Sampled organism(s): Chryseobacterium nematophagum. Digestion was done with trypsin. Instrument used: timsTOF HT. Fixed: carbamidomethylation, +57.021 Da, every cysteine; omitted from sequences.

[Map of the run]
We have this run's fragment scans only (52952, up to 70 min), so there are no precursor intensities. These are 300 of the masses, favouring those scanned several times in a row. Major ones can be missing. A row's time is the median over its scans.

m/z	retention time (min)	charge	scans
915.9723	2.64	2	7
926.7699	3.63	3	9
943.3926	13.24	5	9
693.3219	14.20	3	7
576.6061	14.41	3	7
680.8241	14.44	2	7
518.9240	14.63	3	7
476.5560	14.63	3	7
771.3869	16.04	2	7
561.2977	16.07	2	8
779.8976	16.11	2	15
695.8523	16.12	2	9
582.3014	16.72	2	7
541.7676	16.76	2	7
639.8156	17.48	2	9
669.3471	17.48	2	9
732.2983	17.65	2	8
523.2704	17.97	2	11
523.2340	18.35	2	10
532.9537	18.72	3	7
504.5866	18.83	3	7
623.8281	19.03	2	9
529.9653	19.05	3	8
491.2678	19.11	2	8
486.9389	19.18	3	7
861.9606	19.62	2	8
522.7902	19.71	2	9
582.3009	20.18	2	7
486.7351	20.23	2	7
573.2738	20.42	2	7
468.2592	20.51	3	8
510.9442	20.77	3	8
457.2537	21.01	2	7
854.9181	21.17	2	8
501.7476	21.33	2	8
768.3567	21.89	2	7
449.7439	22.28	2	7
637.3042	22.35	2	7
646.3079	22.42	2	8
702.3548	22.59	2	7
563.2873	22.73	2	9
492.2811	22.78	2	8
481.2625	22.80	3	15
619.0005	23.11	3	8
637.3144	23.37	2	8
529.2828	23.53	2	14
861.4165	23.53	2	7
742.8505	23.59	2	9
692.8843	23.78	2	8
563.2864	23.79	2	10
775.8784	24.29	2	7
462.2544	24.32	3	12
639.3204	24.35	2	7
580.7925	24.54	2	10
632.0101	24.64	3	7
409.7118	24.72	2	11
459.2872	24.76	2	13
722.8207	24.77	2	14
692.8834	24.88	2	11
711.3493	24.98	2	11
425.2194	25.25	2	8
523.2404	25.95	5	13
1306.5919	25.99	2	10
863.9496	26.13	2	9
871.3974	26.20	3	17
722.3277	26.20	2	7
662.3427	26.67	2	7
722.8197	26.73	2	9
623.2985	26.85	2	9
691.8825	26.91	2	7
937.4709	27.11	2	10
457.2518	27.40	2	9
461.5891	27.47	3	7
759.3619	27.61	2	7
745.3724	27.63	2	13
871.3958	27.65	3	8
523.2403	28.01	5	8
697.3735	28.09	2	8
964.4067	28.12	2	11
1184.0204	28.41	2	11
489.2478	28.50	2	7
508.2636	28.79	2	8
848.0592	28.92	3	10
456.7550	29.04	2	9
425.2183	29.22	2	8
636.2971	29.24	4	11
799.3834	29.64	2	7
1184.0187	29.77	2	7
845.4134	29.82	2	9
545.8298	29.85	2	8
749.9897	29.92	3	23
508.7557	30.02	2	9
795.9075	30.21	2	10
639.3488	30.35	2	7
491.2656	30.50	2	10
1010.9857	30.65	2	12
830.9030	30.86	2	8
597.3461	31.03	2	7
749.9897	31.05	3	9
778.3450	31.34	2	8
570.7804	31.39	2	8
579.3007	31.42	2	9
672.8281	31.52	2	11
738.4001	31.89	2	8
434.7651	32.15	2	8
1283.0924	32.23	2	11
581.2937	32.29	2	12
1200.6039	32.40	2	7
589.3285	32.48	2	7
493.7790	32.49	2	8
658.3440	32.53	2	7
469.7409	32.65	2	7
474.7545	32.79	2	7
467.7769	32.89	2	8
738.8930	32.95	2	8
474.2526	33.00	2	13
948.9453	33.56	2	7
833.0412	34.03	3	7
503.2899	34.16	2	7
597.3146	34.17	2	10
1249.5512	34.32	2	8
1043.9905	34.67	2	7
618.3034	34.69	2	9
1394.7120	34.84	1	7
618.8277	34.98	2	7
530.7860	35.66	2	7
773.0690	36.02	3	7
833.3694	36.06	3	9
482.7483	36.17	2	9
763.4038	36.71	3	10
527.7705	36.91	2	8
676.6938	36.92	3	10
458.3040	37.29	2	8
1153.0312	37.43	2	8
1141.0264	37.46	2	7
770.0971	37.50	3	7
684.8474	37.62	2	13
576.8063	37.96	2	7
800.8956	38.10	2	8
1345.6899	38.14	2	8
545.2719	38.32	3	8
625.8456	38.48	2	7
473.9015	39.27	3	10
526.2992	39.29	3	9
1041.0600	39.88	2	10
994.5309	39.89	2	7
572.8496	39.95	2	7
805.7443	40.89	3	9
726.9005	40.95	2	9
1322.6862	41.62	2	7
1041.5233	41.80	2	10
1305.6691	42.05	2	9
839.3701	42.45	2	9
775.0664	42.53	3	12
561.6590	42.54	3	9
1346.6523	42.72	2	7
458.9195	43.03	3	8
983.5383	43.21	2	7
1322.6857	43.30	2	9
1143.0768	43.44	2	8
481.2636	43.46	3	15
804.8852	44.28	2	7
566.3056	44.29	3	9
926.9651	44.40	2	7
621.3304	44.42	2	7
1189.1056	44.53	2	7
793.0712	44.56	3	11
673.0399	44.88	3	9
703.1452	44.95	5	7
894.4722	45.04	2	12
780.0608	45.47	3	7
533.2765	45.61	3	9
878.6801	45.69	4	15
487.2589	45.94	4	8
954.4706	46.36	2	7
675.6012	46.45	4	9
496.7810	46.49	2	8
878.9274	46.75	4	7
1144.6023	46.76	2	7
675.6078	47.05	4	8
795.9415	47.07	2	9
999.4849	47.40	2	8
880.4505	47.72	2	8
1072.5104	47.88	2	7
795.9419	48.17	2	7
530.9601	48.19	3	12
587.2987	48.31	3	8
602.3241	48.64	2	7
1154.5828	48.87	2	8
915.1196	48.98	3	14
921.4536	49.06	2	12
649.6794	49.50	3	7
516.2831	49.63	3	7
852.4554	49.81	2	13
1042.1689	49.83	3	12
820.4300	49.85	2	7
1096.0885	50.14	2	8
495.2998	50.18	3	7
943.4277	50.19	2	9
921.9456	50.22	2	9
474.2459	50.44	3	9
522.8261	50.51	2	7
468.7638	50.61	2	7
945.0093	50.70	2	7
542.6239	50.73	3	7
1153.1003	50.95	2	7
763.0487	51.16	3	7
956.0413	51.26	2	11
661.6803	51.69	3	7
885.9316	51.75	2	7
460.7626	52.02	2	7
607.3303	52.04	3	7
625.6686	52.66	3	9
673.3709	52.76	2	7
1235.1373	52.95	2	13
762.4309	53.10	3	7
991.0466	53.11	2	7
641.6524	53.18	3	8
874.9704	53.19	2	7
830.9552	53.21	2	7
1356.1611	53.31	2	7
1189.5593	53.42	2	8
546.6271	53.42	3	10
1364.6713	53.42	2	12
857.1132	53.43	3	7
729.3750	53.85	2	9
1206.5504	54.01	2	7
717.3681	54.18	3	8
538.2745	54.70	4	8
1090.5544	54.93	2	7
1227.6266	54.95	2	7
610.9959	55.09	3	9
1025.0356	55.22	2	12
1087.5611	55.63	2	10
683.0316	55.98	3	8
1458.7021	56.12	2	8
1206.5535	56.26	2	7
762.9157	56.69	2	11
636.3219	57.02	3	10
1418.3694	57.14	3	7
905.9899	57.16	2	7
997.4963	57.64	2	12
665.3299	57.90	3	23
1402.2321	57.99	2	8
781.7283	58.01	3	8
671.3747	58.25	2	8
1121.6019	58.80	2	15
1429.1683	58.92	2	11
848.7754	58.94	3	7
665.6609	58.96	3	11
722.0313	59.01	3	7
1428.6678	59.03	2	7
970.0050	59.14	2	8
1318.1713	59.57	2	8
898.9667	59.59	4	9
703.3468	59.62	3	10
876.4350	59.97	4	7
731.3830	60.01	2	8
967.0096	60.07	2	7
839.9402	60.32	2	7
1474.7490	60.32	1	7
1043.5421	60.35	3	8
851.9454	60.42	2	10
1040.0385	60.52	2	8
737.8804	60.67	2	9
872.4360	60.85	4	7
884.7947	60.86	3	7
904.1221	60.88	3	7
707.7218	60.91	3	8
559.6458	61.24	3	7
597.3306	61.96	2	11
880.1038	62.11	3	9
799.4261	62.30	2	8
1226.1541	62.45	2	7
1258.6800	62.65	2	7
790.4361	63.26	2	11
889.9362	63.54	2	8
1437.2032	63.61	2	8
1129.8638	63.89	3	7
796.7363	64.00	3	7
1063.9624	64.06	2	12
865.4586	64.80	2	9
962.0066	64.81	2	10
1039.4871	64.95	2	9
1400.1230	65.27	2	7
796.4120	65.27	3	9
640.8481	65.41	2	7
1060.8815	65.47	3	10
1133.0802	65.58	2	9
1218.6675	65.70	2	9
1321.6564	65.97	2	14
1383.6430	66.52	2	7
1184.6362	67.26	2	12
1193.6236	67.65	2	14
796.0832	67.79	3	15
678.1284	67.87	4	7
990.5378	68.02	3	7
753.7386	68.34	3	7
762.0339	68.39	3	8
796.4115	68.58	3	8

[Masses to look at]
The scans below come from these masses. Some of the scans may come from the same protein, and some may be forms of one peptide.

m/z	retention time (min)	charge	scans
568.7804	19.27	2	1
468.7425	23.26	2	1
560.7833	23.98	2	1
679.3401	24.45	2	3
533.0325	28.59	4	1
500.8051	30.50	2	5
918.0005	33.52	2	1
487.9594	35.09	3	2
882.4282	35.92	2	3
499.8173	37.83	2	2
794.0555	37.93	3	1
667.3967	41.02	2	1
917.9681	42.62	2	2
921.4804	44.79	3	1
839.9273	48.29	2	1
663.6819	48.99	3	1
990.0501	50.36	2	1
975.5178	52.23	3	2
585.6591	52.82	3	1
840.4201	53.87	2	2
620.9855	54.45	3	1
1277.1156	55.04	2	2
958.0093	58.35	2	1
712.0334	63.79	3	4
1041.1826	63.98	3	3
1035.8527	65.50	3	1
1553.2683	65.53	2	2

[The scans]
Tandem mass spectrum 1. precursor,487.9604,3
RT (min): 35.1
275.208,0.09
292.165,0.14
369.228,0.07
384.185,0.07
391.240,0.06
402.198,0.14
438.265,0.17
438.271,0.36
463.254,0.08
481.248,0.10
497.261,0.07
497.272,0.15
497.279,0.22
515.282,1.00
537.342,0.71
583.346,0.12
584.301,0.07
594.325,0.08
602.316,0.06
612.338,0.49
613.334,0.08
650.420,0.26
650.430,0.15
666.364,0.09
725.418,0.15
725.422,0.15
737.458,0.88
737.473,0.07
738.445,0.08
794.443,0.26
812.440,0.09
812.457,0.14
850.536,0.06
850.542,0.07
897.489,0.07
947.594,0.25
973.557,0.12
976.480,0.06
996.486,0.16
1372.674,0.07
Proposed peptides:
1. DGTKIPISIVYKK 99%
Protein: Proline-specific endopeptidase (D1632_13865, A0A3M7LB47)
Peak assignments:
275.21,y2
292.17,int(YK)
369.23,y6(2+)
384.19,b4-18
402.20,b4
438.27,y3
463.25,int(SIVY)
497.27,b5-18
515.28,b5
537.34,y4
594.33,b11(2+)
612.34,b6
650.42,y5
725.42,b7
737.46,y6
794.44,b8-18
812.46,b8
850.54,y7
947.59,y8

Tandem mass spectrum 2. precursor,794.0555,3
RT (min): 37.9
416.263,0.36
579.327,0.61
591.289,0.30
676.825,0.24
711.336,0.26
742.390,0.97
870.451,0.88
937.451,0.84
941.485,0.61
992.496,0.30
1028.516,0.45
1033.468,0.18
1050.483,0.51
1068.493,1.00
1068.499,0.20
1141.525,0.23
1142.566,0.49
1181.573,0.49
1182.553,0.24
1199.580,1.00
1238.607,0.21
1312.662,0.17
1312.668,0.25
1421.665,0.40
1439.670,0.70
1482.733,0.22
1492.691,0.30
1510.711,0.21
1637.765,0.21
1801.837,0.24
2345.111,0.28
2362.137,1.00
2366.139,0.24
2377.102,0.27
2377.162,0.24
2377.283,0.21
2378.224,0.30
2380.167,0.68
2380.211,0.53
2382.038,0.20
Proposed peptides:
1. INHGNLSNSMIGNSAQYYGIAR 90%
Protein: Nucleotidyltransferase (D1632_04440, A0A3M7LEE5)
Peak assignments:
416.26,y4
579.33,y5
591.29,b11(2+)
676.83,b13(2+)
711.34,b14-18(2+)
742.39,y6
870.45,y7
937.45,b9
941.49,y8
1028.52,y9
1050.48,b10-18
1068.49,b10
1068.50,y20-17(2+)
1142.57,y10
1181.57,b11
1182.55,y11-17
1199.58,y11
1238.61,b12
1312.66,y12
1421.67,b14-18
1439.67,b14
1492.69,b15-18
1510.71,b15
1801.84,b17
2380.17,prec

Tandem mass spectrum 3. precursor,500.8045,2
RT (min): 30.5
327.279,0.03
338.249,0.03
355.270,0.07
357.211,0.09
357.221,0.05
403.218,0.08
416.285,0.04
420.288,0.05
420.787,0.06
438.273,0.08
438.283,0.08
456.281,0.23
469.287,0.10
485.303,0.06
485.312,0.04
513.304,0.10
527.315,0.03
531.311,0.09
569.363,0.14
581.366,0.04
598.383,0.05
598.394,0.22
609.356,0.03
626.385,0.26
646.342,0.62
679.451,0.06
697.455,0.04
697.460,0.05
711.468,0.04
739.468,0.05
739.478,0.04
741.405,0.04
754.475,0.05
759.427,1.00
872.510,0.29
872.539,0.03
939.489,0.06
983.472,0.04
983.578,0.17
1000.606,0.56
Proposed peptides:
1. KIIVPM[+15.9949]AGR 25%
Protein: Nucleotidyltransferase (D1632_04440, A0A3M7LEE5), if the peptide is right
Peak assignments:
327.28,a3
338.25,b3-17
355.27,b3
646.34,y6
759.43,y7
872.51,y8

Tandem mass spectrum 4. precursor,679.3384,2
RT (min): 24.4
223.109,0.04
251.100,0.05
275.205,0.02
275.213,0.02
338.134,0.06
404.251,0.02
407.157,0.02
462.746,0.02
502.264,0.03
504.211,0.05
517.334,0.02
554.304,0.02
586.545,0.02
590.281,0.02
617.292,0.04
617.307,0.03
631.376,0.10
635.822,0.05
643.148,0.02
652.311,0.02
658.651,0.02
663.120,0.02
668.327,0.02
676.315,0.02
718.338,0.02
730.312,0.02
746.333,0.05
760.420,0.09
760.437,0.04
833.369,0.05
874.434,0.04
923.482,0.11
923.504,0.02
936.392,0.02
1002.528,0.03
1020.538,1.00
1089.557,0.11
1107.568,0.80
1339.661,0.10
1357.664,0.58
Proposed peptides:
1. SYSPYENIEKK 99%
Protein: Proline-specific endopeptidase (D1632_13865, A0A3M7LB47)
Peak assignments:
223.11,a2
251.10,b2
275.21,y2
338.13,b3
404.25,y3
407.16,int(YEN)
502.26,y8-17(2+)
504.21,int(PYEN)
517.33,y4
617.29,int(PYENI)
631.38,y5
635.82,y10(2+)
746.33,int(PYENIE)
760.42,y6
923.48,y7
1002.53,y8-18
1020.54,y8
1089.56,y9-18
1107.57,y9
1357.66,prec

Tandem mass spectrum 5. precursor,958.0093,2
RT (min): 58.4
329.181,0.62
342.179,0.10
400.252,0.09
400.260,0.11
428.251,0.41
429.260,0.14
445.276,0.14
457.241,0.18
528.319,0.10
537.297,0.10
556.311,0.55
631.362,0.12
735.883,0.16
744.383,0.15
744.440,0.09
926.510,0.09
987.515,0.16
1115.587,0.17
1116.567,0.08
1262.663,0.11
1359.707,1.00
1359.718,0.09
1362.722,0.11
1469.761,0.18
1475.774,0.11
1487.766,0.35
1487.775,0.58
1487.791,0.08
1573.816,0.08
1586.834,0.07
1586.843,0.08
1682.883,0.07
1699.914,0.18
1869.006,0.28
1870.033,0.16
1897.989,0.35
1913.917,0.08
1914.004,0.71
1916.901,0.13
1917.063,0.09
Proposed peptides:
1. TNLVQPFQDQIWNAIK 99%
Protein: OmpH family outer membrane protein (D1631_04800, A0A3M7TJK4)
Peak assignments:
329.18,b3
428.25,b4
445.28,y4
528.32,a5
556.31,b5
631.36,y5
735.88,y12-17(2+)
744.38,y12(2+)
744.44,y6
987.52,y8
1115.59,y9
1262.66,y10
1359.71,y11
1469.76,y12-18
1487.77,y12
1586.83,y13
1682.88,y14-17
1699.91,y14

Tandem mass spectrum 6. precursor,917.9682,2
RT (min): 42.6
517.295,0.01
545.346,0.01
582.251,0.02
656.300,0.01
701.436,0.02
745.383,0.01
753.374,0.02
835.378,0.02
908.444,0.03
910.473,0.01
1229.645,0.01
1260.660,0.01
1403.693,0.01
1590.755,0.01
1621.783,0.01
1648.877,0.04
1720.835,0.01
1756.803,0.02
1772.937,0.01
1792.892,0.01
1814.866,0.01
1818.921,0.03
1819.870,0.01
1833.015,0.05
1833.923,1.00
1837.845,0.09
Proposed peptides:
1. ADFQLDKNSDGVIWVK 90%
Protein: Nucleotidyltransferase (D1632_04440, A0A3M7LEE5)
Peak assignments:
545.35,y4
701.44,y6
1260.66,y11
1403.69,b13
1648.88,y14

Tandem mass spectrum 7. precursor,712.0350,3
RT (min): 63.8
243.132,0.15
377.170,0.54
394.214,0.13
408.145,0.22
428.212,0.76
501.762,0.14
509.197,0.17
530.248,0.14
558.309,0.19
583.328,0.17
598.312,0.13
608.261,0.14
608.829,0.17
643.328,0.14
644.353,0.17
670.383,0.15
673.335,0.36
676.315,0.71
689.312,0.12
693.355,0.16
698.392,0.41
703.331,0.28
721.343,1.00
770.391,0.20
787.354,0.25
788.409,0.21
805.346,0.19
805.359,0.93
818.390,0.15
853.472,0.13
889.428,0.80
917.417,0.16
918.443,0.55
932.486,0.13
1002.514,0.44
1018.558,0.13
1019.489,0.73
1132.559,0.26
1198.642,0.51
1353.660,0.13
Proposed peptides:
1. YDQ[+0.9840]DRNLIIIGREDGEVK 30%
2. YDQDRN[+0.9840]LIIIGREDGEVK 25%
Protein: Carrier domain-containing protein (D1632_14435, A0A3M7L979), if the peptide is right
Peak assignments under the best match:
408.15,b3
501.76,y9(2+)
530.25,y5-17
558.31,y10(2+)
643.33,b11-17(2+)
676.32,y6
889.43,y8
1002.51,y9
1019.49,b8
1132.56,b9

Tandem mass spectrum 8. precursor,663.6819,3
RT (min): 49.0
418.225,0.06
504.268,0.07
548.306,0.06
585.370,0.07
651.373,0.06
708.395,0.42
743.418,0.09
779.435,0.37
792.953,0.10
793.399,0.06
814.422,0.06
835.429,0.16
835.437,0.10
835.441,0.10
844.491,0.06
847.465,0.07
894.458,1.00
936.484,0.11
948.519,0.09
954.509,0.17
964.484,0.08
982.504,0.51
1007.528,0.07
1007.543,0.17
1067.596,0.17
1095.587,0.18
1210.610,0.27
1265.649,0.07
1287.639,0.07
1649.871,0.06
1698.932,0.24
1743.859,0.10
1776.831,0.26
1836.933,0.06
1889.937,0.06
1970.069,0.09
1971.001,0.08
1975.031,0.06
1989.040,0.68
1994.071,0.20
Proposed peptides:
1. KKNTFTDFIDAGEYLVK 90%
Protein: Proline-specific endopeptidase (D1632_13865, A0A3M7LB47)
Peak assignments:
418.23,b7(2+)
504.27,y9(2+)
548.31,b9(2+)
651.37,y5
708.40,y6
779.44,y7
835.43,b7
894.46,y8
954.51,a8
964.48,b8-18
982.50,b8
1007.54,y9
1067.60,a9
1095.59,b9
1210.61,b10
1743.86,b15
1989.04,prec

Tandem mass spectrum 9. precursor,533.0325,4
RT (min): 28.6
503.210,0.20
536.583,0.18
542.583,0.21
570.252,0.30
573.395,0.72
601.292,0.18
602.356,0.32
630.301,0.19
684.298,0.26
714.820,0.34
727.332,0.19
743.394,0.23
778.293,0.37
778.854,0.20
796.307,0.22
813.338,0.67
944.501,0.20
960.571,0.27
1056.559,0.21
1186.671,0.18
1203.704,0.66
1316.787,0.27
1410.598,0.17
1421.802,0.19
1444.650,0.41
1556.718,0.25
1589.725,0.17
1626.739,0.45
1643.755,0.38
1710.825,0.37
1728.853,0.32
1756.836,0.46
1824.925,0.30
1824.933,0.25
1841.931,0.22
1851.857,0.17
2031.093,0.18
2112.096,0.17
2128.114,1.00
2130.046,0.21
Proposed peptides:
1. KMCTEYLTVYEQPLLIK 90%
Protein: Carrier domain-containing protein (D1632_14435, A0A3M7L979)
Peak assignments:
503.21,b4-18
602.36,y10(2+)
796.31,b6-17
813.34,b6
1186.67,y10-17
1203.70,y10
1316.79,y11
1626.74,b13-17
1643.76,b13
1756.84,b14

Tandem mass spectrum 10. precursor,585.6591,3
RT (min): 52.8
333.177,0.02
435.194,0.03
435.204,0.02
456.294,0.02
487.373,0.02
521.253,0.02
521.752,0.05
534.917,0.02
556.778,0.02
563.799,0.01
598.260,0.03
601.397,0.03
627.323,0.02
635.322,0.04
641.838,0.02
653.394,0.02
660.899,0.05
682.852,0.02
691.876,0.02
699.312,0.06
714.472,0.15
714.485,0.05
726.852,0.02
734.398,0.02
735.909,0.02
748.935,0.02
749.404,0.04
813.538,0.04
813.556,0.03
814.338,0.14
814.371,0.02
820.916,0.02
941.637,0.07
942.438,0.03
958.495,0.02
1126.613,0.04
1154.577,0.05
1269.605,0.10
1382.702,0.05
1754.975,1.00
Proposed peptides:
1. RYDYTDKVLDILLK 99%
Protein: OmpH family outer membrane protein (D1631_04800, A0A3M7TJK4)
Peak assignments:
435.19,b3
521.25,b8(2+)
598.26,b4
601.40,y5
660.90,y11(2+)
682.85,b11-18(2+)
699.31,b5
714.47,y6
813.54,y7
814.34,b6
941.64,y8
942.44,b7
1154.58,b9
1269.61,b10
1382.70,b11
1754.98,prec

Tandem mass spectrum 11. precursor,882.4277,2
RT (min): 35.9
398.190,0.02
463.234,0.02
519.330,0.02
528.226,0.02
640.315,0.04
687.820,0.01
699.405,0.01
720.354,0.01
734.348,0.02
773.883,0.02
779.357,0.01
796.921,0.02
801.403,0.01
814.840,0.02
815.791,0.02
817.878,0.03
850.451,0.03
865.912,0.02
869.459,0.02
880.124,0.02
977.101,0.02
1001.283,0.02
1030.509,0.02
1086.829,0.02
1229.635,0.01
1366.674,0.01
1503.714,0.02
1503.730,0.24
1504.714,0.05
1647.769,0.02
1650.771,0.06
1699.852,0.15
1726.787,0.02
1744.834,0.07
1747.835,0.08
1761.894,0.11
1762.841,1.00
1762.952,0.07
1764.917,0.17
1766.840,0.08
Proposed peptides:
1. LM[+15.9949]HEINYIMDNNIK 90%
Protein: Nucleotidyltransferase (D1632_04440, A0A3M7LEE5)
Peak assignments:
398.19,b3
463.23,b4-64
640.32,b5
734.35,y6
1030.51,b8
1366.67,y11
1503.73,y12
1650.77,y13

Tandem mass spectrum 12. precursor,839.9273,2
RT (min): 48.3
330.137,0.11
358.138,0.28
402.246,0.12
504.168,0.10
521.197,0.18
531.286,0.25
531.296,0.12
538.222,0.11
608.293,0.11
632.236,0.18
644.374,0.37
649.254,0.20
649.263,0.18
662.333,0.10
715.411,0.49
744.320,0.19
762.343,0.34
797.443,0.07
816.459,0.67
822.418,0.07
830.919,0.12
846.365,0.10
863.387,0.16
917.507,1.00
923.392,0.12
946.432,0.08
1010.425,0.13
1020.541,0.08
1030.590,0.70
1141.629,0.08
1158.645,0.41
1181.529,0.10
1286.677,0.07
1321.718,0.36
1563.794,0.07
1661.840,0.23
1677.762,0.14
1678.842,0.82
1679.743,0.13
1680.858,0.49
Proposed peptides:
1. NGGEYQLTTALENLR 99%
Protein: Nucleotidyltransferase (D1632_04440, A0A3M7LEE5)
Peak assignments:
358.14,b4
402.25,y3
504.17,b5-17
521.20,b5
531.29,y4
632.24,b6-17
644.37,y5
649.25,b6
715.41,y6
744.32,b7-18
762.34,b7
816.46,y7
830.92,prec-18(2+)
846.37,b8-17
863.39,b8
917.51,y8
946.43,b9-18
1030.59,y9
1141.63,y10-17
1158.65,y10
1321.72,y11
1678.84,prec

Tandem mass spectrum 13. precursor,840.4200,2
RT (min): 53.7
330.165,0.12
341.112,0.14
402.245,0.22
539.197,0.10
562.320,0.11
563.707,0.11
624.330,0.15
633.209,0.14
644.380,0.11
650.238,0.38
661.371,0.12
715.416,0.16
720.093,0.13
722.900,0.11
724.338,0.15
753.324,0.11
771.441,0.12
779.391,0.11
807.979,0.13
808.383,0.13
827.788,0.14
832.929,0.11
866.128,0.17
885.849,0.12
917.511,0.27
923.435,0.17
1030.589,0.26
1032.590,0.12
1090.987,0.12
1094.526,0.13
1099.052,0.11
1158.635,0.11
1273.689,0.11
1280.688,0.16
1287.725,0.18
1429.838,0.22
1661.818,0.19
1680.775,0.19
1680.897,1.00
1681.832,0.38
Relative to scan 12, this peptide measures about 0.99 Da heavier. Recurring here: scan 12's y3, y5, y6, y8, y9 and y10. Moved by the same mass: that scan's b6 to 650.24.
Proposed peptides:
1. N[+0.9840]GGEYQLTTALENLR 90%
Protein: Nucleotidyltransferase (D1632_04440, A0A3M7LEE5)
Peak assignments:
341.11,b4-18
402.25,y3
633.21,b6-17
644.38,y5
650.24,b6
661.37,y11(2+)
715.42,y6
917.51,y8
1030.59,y9
1158.64,y10

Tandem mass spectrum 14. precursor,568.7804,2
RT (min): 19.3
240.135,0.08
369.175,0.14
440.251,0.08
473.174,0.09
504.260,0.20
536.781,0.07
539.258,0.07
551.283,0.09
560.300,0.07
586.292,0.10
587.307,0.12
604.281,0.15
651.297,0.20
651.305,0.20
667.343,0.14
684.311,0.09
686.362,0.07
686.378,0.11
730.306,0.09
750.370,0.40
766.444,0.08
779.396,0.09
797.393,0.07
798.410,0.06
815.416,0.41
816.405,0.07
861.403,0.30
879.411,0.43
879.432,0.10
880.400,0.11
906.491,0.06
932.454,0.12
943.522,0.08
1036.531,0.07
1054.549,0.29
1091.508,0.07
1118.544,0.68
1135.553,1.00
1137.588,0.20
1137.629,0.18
Proposed peptides:
1. EKEVM[+15.9949]DLEK 99%
Protein: OmpH family outer membrane protein (D1631_04800, A0A3M7TJK4)
Peak assignments:
240.14,b2-18
369.18,b3-18
536.78,prec-64(2+)
587.31,y5-64
651.31,y5
730.31,b6-18
750.37,y6
815.42,y7-64
861.40,b7
879.41,y7

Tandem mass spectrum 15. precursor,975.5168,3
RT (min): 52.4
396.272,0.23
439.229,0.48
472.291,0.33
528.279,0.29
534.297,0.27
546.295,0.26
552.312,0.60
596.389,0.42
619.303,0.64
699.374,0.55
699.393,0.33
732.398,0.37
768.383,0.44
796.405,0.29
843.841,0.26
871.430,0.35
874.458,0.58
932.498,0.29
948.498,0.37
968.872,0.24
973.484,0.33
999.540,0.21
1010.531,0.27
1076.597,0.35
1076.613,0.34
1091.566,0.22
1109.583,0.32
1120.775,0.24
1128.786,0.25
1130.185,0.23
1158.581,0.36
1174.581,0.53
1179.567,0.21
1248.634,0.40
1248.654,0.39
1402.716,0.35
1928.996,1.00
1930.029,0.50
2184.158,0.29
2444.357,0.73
Proposed peptides:
1. IGPGVSLGNNTVIVNSNIENSLIQENTK 60%
Protein: Nucleotidyltransferase (D1632_04440, A0A3M7LEE5), if the peptide is right
Peak assignments:
619.30,y5
732.40,y6
932.50,y8
999.54,y18-18(2+)
1010.53,b11
1091.57,b12-18
1109.58,b12
1158.58,y10-17
1402.72,y12

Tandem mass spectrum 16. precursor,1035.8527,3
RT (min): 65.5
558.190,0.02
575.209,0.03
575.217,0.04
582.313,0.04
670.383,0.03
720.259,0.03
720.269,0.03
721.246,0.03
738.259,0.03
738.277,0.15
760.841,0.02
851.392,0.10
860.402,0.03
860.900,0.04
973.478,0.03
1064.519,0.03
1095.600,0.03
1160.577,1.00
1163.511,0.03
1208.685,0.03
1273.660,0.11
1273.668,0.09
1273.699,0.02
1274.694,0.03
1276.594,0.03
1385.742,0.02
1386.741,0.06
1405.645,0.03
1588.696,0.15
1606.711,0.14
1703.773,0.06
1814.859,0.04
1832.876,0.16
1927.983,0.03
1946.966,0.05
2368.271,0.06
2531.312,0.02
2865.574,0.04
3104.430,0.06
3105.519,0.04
Proposed peptides:
1. EAMNEYPASAVIENSLIIPPCFIGENVK 90%
Protein: Nucleotidyltransferase (D1632_04440, A0A3M7LEE5)
Peak assignments:
558.19,b5-17
575.21,b5
720.27,b6-18
721.25,b6-17
738.28,b6
1160.58,y10
1163.51,b11
1273.66,y11
1276.59,b12
1386.74,y12
1405.65,b13
1588.70,b15-18
1606.71,b15
1814.86,b17-18
1832.88,b17
1927.98,b18-18
2368.27,y22
2531.31,y23
3105.52,prec

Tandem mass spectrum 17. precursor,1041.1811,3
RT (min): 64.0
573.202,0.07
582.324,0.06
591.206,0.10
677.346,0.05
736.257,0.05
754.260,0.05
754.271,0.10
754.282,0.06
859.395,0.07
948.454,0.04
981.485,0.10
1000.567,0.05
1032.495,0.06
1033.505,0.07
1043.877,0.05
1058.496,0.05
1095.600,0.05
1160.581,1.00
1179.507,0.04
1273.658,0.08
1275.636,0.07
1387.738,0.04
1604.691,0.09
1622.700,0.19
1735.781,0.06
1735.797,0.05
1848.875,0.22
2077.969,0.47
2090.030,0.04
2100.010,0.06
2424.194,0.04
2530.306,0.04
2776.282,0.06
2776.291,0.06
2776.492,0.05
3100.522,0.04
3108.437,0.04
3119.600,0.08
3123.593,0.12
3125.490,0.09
Relative to scan 16, the neutral mass is about 15.99 Da heavier. The peaks in common include that scan's y10 and y11. Shifted by that mass: that scan's b5 to 591.21, b6 to 754.27, b11 to 1179.51, b15 to 1622.70, b17 to 1848.88.
Proposed peptides:
1. EAM[+15.9949]NEYPASAVIENSLIIPPCFIGENVK 90%
Protein: Nucleotidyltransferase (D1632_04440, A0A3M7LEE5)
Peak assignments:
573.20,b5-18
591.21,b5
736.26,b6-18
754.27,b6
948.45,y8-18
1160.58,y10
1179.51,b11
1273.66,y11
1604.69,b15-18
1622.70,b15
1735.78,b16
1848.88,b17

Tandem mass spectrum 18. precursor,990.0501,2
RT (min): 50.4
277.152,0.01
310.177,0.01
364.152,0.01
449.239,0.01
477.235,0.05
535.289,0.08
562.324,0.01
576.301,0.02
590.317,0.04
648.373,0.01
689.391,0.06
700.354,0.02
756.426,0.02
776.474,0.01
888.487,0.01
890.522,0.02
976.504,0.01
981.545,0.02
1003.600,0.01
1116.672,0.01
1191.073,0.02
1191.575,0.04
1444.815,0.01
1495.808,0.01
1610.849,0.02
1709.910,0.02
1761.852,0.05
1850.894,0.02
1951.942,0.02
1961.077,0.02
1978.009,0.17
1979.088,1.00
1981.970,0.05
Proposed peptides:
1. IGVVDTDYILNKLPQYK 90%
Protein: OmpH family outer membrane protein (D1631_04800, A0A3M7TJK4)
Peak assignments:
310.18,y2
535.29,y4
648.37,y5
700.35,b7
776.47,y6
890.52,y7
976.50,b9
981.55,prec-17(2+)
1003.60,y8
1116.67,y9
1444.82,b13
1495.81,y12
1610.85,y13
1709.91,y14
1979.09,prec
Probably co-isolated: IYAELVGAAMTADAYHMTAPHPDGVGAIK [z=3] - b4 477.24, b5 590.32, b6 689.39, y8 756.43, b9 888.49, y18 1850.89, y19 1951.94

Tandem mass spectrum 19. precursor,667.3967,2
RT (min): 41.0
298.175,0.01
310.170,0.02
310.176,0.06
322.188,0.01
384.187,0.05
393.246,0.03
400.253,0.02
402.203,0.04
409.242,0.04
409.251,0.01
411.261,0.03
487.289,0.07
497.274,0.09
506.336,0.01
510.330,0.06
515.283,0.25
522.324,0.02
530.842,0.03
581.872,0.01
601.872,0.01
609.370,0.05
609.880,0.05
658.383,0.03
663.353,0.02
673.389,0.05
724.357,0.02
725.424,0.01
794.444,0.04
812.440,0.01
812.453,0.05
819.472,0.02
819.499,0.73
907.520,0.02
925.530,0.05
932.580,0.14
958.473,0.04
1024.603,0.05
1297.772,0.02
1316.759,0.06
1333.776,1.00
Compared with scan 1, this peptide measures about 128.08 Da lighter. Shared peaks include scan 1's b4, b5, b7 and b8. Shifted by that mass: that scan's y6 to 609.37 (y5 here), y8 to 819.50 (y7 here).
Proposed peptides:
1. DGTKIPISIVYK 99%
Protein: Proline-specific endopeptidase (D1632_13865, A0A3M7LB47)
Peak assignments:
298.18,int(PIS)
310.18,y2
384.19,b4-18
400.25,int(GTKI)
402.20,b4
409.24,y3
411.26,int(IPIS)
487.29,a5
497.27,b5-18
510.33,int(PISIV)
515.28,b5
522.32,y4
530.84,y9(2+)
609.37,y5
609.88,y11(2+)
658.38,prec-18(2+)
673.39,int(PISIVY)
725.42,b7
794.44,b8-18
812.45,b8
819.50,y7
907.52,b9-18
925.53,b9
932.58,y8
1024.60,b10
1333.78,prec

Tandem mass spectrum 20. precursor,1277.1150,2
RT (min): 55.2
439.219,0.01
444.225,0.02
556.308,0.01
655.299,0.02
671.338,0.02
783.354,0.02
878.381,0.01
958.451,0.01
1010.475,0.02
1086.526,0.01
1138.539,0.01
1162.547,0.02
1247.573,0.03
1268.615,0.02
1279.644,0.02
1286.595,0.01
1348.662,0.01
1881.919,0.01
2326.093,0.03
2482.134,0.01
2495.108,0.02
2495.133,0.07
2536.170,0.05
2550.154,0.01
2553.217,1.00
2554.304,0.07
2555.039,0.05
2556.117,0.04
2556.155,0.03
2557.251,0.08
Proposed peptides:
1. LNSQIDTWQSELQNLQSEYEK 90%
Protein: OmpH family outer membrane protein (D1631_04800, A0A3M7TJK4)
Peak assignments:
439.22,y3
556.31,b5
655.30,y5
671.34,b6
783.35,y6
1010.48,y8
1086.53,b9
1138.54,y9
1268.62,prec-17(2+)
1881.92,b16-17
2326.09,y19
2553.22,prec

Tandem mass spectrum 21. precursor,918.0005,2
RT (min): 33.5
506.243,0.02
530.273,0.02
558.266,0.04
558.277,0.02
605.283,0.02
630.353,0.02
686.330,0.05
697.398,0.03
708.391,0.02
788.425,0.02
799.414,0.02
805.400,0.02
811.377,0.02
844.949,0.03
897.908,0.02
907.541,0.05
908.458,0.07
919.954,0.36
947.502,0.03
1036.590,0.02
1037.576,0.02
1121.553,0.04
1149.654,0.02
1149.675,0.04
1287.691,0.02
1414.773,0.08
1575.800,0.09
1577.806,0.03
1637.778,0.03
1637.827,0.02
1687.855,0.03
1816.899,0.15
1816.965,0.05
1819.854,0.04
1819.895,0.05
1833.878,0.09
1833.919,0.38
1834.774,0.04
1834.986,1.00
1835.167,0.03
Proposed peptides:
1. GSIYHQLEPLGTAHAIK 99%
Protein: Nucleotidyltransferase (D1632_04440, A0A3M7LEE5)
Peak assignments:
530.27,a5
558.27,b5
630.35,y12-18(2+)
686.33,b6
697.40,y7
799.41,b7
844.95,b16(2+)
907.54,y9
1036.59,y10
1121.55,b10-17
1149.65,y11
1414.77,y13
1575.80,b15
1834.99,prec

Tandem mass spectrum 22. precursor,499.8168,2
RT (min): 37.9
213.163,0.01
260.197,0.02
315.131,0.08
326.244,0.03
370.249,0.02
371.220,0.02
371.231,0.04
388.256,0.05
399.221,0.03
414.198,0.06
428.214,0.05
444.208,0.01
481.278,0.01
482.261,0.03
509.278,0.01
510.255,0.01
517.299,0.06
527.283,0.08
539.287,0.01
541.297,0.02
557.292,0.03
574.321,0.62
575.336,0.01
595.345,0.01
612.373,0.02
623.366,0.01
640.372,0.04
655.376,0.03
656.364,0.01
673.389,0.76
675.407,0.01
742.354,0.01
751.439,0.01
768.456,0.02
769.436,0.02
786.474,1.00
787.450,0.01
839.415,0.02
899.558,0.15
Proposed peptides:
1. VLLVGEQLK 99%
Protein: OmpH family outer membrane protein (D1631_04800, A0A3M7TJK4)
Peak assignments:
213.16,b2
260.20,y2
315.13,int(GEQ)
326.24,b3
371.23,y3-17
388.26,y3
414.20,int(VGEQ)
428.21,int(GEQL)
517.30,y4
557.29,y5-17
574.32,y5
655.38,y6-18
656.36,y6-17
673.39,y6
768.46,y7-18
786.47,y7
899.56,y8

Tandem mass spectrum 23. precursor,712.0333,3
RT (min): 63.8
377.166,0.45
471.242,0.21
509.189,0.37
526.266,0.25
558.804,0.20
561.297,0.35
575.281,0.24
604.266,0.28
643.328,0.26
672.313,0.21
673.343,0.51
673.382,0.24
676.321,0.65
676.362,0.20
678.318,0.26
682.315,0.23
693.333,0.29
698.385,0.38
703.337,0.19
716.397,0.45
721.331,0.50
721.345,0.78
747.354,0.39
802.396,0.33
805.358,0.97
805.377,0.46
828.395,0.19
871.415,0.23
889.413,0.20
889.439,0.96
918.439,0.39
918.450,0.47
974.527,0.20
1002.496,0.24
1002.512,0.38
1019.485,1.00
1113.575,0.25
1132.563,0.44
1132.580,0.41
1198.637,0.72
Proposed peptides:
1. YDQ[+0.9840]DRNLIIIGREDGEVK 30%
2. YDQDRN[+0.9840]LIIIGREDGEVK 25%
Protein: Carrier domain-containing protein (D1632_14435, A0A3M7L979), if the peptide is right
Peak assignments under the best match:
643.33,b11-17(2+)
676.32,y6
871.42,y8-18
889.44,y8
1002.51,y9
1019.49,b8
1132.56,b9

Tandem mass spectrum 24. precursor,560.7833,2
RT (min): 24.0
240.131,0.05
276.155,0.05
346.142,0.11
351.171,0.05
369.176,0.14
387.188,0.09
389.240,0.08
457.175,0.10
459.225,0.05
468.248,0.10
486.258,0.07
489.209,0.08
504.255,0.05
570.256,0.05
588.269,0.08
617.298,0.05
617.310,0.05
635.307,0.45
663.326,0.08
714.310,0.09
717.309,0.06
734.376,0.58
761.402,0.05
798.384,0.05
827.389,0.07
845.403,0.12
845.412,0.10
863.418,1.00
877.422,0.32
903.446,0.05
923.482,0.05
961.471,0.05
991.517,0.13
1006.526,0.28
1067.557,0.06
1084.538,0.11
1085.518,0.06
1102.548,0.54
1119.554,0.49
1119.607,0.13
Relative to scan 14, the neutral mass is about 15.99 Da lighter. Shifted by that mass: scan 14's b7 to 845.41, y5 to 635.31, y6 to 734.38, y7 to 863.42.
Proposed peptides:
1. EKEVMDLEK 99%
Protein: OmpH family outer membrane protein (D1631_04800, A0A3M7TJK4)
Peak assignments:
240.13,b2-18
276.16,y2
346.14,int(VMD)
369.18,b3-18
387.19,b3
389.24,y3
459.23,int(VMDL)
468.25,b4-18
486.26,b4
617.30,b5
635.31,y5
714.31,b6-18
734.38,y6
827.39,b7-18
845.41,b7
863.42,y7
991.52,y8

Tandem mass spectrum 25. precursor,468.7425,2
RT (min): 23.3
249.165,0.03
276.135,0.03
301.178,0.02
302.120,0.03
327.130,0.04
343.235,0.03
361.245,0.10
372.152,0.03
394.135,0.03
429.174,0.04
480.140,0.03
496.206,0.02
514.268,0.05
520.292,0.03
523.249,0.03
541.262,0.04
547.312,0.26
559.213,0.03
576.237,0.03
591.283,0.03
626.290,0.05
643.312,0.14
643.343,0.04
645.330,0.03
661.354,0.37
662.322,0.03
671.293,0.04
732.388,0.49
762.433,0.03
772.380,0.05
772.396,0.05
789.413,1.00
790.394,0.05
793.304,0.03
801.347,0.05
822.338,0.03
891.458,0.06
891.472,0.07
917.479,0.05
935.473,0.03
Proposed peptides:
1. FGANGEITK 99%
Protein: OmpH family outer membrane protein (D1631_04800, A0A3M7TJK4)
Peak assignments:
276.14,b3
343.24,y3-18
361.25,y3
372.15,int(ANGE)
547.31,y5
559.21,b6-17
576.24,b6
643.34,y6-18
661.35,y6
732.39,y7
772.38,y8-17
789.41,y8

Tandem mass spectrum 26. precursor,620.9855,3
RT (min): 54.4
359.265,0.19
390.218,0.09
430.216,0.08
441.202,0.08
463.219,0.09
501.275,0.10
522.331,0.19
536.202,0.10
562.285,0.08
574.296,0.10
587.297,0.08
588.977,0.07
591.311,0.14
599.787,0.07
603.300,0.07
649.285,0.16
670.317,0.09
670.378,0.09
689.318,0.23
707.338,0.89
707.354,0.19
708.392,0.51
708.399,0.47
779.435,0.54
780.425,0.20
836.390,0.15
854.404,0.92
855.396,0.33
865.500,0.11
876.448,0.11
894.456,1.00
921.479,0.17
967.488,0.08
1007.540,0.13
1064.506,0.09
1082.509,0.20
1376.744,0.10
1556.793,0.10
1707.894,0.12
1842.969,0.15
Compared with scan 8, the neutral mass is about 128.09 Da lighter. The peaks in common include scan 8's y6, y7, y8 and y9. Shifted by that mass: scan 8's b7 to 707.34 (b6 here), b8 to 854.40 (b7 here), b9 to 967.49 (b8 here), b10 to 1082.51 (b9 here).
Proposed peptides:
1. KNTFTDFIDAGEYLVK 90%
Protein: Proline-specific endopeptidase (D1632_13865, A0A3M7LB47)
Peak assignments:
359.27,y3
390.22,y7(2+)
463.22,int(GEYL)
522.33,y4
574.30,b5-18
670.32,b12(2+)
707.34,b6
708.39,y6
779.44,y7
836.39,b7-18
854.40,b7
876.45,y8-18
894.46,y8
967.49,b8
1007.54,y9
1064.51,b9-18
1082.51,b9

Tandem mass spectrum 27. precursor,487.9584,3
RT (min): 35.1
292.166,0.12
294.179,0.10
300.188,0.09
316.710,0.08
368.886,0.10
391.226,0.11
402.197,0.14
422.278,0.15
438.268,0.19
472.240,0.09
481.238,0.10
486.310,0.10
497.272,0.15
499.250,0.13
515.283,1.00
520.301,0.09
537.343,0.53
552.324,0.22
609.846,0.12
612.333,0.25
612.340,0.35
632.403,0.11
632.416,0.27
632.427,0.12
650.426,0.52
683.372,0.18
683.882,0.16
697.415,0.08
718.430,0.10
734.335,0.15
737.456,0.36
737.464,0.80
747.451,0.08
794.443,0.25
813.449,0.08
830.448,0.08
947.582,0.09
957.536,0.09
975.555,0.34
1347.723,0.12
Same precursor as scan 1 and at about the same time. Recurring here: scan 1's b4, b5, b6, y3, y4, y5, y6 and y8.
Proposed peptides:
1. DGTKIPISIVYKK 90%
Protein: Proline-specific endopeptidase (D1632_13865, A0A3M7LB47)
Peak assignments:
292.17,int(YK)
402.20,b4
438.27,y3
497.27,b5-18
515.28,b5
537.34,y4
612.33,b6
650.43,y5
737.46,y6
794.44,b8-18
947.58,y8

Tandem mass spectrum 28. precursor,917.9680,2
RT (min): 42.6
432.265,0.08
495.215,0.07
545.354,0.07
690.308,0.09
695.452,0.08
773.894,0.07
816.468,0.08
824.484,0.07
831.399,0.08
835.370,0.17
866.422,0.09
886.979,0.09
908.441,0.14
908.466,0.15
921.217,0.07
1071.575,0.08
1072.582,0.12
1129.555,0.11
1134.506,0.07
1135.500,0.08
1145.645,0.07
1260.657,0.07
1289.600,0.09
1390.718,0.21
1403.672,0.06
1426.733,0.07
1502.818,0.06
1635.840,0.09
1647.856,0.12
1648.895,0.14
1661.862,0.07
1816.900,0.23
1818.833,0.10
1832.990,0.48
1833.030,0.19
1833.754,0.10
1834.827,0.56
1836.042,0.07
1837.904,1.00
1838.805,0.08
The same precursor as scan 6 and at about the same time. Shared peaks include that scan's b13, y4, y11 and y14.
Proposed peptides:
1. ADFQLDKNSDGVIWVK 90%
Protein: Nucleotidyltransferase (D1632_04440, A0A3M7LEE5)
Peak assignments:
432.27,y3
545.35,y4
690.31,b6
816.47,y7
1134.51,b10
1135.50,b10 isotope
1145.65,y10
1260.66,y11
1403.67,b13
1648.90,y14

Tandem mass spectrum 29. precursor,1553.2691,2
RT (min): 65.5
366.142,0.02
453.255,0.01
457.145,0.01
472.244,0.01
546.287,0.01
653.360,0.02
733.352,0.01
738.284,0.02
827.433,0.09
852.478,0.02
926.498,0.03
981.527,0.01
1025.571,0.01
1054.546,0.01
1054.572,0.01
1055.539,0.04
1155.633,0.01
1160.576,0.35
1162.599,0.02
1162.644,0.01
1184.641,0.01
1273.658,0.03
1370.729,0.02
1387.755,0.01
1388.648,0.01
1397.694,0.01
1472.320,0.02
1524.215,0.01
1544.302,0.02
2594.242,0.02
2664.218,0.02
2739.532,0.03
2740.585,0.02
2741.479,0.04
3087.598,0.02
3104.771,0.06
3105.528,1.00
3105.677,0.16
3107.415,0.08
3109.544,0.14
The same neutral mass as scan 16, at another charge and at about the same time. The peaks in common include scan 16's b6, y10 and y11.
Proposed peptides:
1. EAMNEYPASAVIENSLIIPPCFIGENVK 60%
Protein: Nucleotidyltransferase (D1632_04440, A0A3M7LEE5), if the peptide is right
Peak assignments:
472.24,y4-17
546.29,y5
738.28,b6
1160.58,y10
1184.64,y22(2+)
1273.66,y11
3105.53,prec

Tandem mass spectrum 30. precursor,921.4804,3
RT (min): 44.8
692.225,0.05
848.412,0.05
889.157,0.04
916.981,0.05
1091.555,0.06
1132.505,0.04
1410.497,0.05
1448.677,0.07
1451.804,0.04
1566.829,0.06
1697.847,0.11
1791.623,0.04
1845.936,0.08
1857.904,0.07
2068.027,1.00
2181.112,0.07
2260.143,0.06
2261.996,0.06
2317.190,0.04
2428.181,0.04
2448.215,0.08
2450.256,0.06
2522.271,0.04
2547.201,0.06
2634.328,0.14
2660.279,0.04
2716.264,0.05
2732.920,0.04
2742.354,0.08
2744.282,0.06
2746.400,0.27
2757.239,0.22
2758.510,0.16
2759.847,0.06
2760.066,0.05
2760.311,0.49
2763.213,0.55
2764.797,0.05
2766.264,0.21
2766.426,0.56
Proposed peptides:
1. KNYPNLLVTTGLHDSQVQYFEPAK 90%
Protein: Proline-specific endopeptidase (D1632_13865, A0A3M7LB47)
Peak assignments:
1091.56,y9-18
1448.68,y12
1451.80,b13
1566.83,b14
2260.14,y20
2448.22,b21
2634.33,y23

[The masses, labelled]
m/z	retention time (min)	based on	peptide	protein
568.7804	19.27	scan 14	EKEVM[+15.9949]DLEK	OmpH family outer membrane protein (A0A3M7TJK4)
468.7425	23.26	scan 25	FGANGEITK	OmpH family outer membrane protein (A0A3M7TJK4)
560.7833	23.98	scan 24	EKEVMDLEK	OmpH family outer membrane protein (A0A3M7TJK4)
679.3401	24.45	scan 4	SYSPYENIEKK	Proline-specific endopeptidase (A0A3M7LB47)
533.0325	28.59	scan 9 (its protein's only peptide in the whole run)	KMCTEYLTVYEQPLLIK	Carrier domain-containing protein (A0A3M7L979) (rests on one peptide)
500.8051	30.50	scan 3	KIIVPM[+15.9949]AGR (only a guess)	Nucleotidyltransferase (A0A3M7LEE5), if the peptide is right
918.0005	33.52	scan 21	GSIYHQLEPLGTAHAIK	Nucleotidyltransferase (A0A3M7LEE5)
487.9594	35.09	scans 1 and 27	DGTKIPISIVYKK	Proline-specific endopeptidase (A0A3M7LB47)
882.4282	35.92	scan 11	LM[+15.9949]HEINYIMDNNIK	Nucleotidyltransferase (A0A3M7LEE5)
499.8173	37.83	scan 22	VLLVGEQLK	OmpH family outer membrane protein (A0A3M7TJK4)
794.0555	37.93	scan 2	INHGNLSNSMIGNSAQYYGIAR	Nucleotidyltransferase (A0A3M7LEE5)
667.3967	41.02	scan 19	DGTKIPISIVYK	Proline-specific endopeptidase (A0A3M7LB47)
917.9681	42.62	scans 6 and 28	ADFQLDKNSDGVIWVK	Nucleotidyltransferase (A0A3M7LEE5)
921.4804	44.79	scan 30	KNYPNLLVTTGLHDSQVQYFEPAK	Proline-specific endopeptidase (A0A3M7LB47)
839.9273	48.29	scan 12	NGGEYQLTTALENLR	Nucleotidyltransferase (A0A3M7LEE5)
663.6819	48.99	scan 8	KKNTFTDFIDAGEYLVK	Proline-specific endopeptidase (A0A3M7LB47)
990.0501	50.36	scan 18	IGVVDTDYILNKLPQYK	OmpH family outer membrane protein (A0A3M7TJK4)
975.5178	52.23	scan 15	IGPGVSLGNNTVIVNSNIENSLIQENTK (uncertain)	Nucleotidyltransferase (A0A3M7LEE5), if the peptide is right
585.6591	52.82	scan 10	RYDYTDKVLDILLK	OmpH family outer membrane protein (A0A3M7TJK4)
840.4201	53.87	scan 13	N[+0.9840]GGEYQLTTALENLR	Nucleotidyltransferase (A0A3M7LEE5)
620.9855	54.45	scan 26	KNTFTDFIDAGEYLVK	Proline-specific endopeptidase (A0A3M7LB47)
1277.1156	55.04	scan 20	LNSQIDTWQSELQNLQSEYEK	OmpH family outer membrane protein (A0A3M7TJK4)
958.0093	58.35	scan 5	TNLVQPFQDQIWNAIK	OmpH family outer membrane protein (A0A3M7TJK4)
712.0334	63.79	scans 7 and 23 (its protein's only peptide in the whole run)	YDQ[+0.9840]DRNLIIIGREDGEVK (only a guess)	Carrier domain-containing protein (A0A3M7L979), if the peptide is right (rests on one peptide)
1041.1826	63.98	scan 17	EAM[+15.9949]NEYPASAVIENSLIIPPCFIGENVK	Nucleotidyltransferase (A0A3M7LEE5)
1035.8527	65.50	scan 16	EAMNEYPASAVIENSLIIPPCFIGENVK	Nucleotidyltransferase (A0A3M7LEE5)
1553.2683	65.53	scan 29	EAMNEYPASAVIENSLIIPPCFIGENVK (uncertain)	Nucleotidyltransferase (A0A3M7LEE5), if the peptide is right

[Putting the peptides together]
- Scans 1, 4, 8, 19, 26, 27 and 30: 6 peptides of Proline-specific endopeptidase (D1632_13865, A0A3M7LB47). These scans cover residues 453-465, 529-545 and 622-655 of its 708 residues.
- Scans 2, 6, 11, 12, 13, 16, 17, 21 and 28: 6 peptides of Nucleotidyltransferase (D1632_04440, A0A3M7LEE5). These scans cover residues 78-94, 115-130, 177-205, 241-268 and 302-323 of its 338 residues. Scans 3, 15 and 29 may belong here too.
- Scans 5, 10, 14, 18, 20, 22, 24 and 25: 7 peptides of OmpH family outer membrane protein (D1631_04800, A0A3M7TJK4). These scans cover residues 24-40, 46-66, 76-84, 87-95, 105-113, 116-131 and 157-170 of its 184 residues.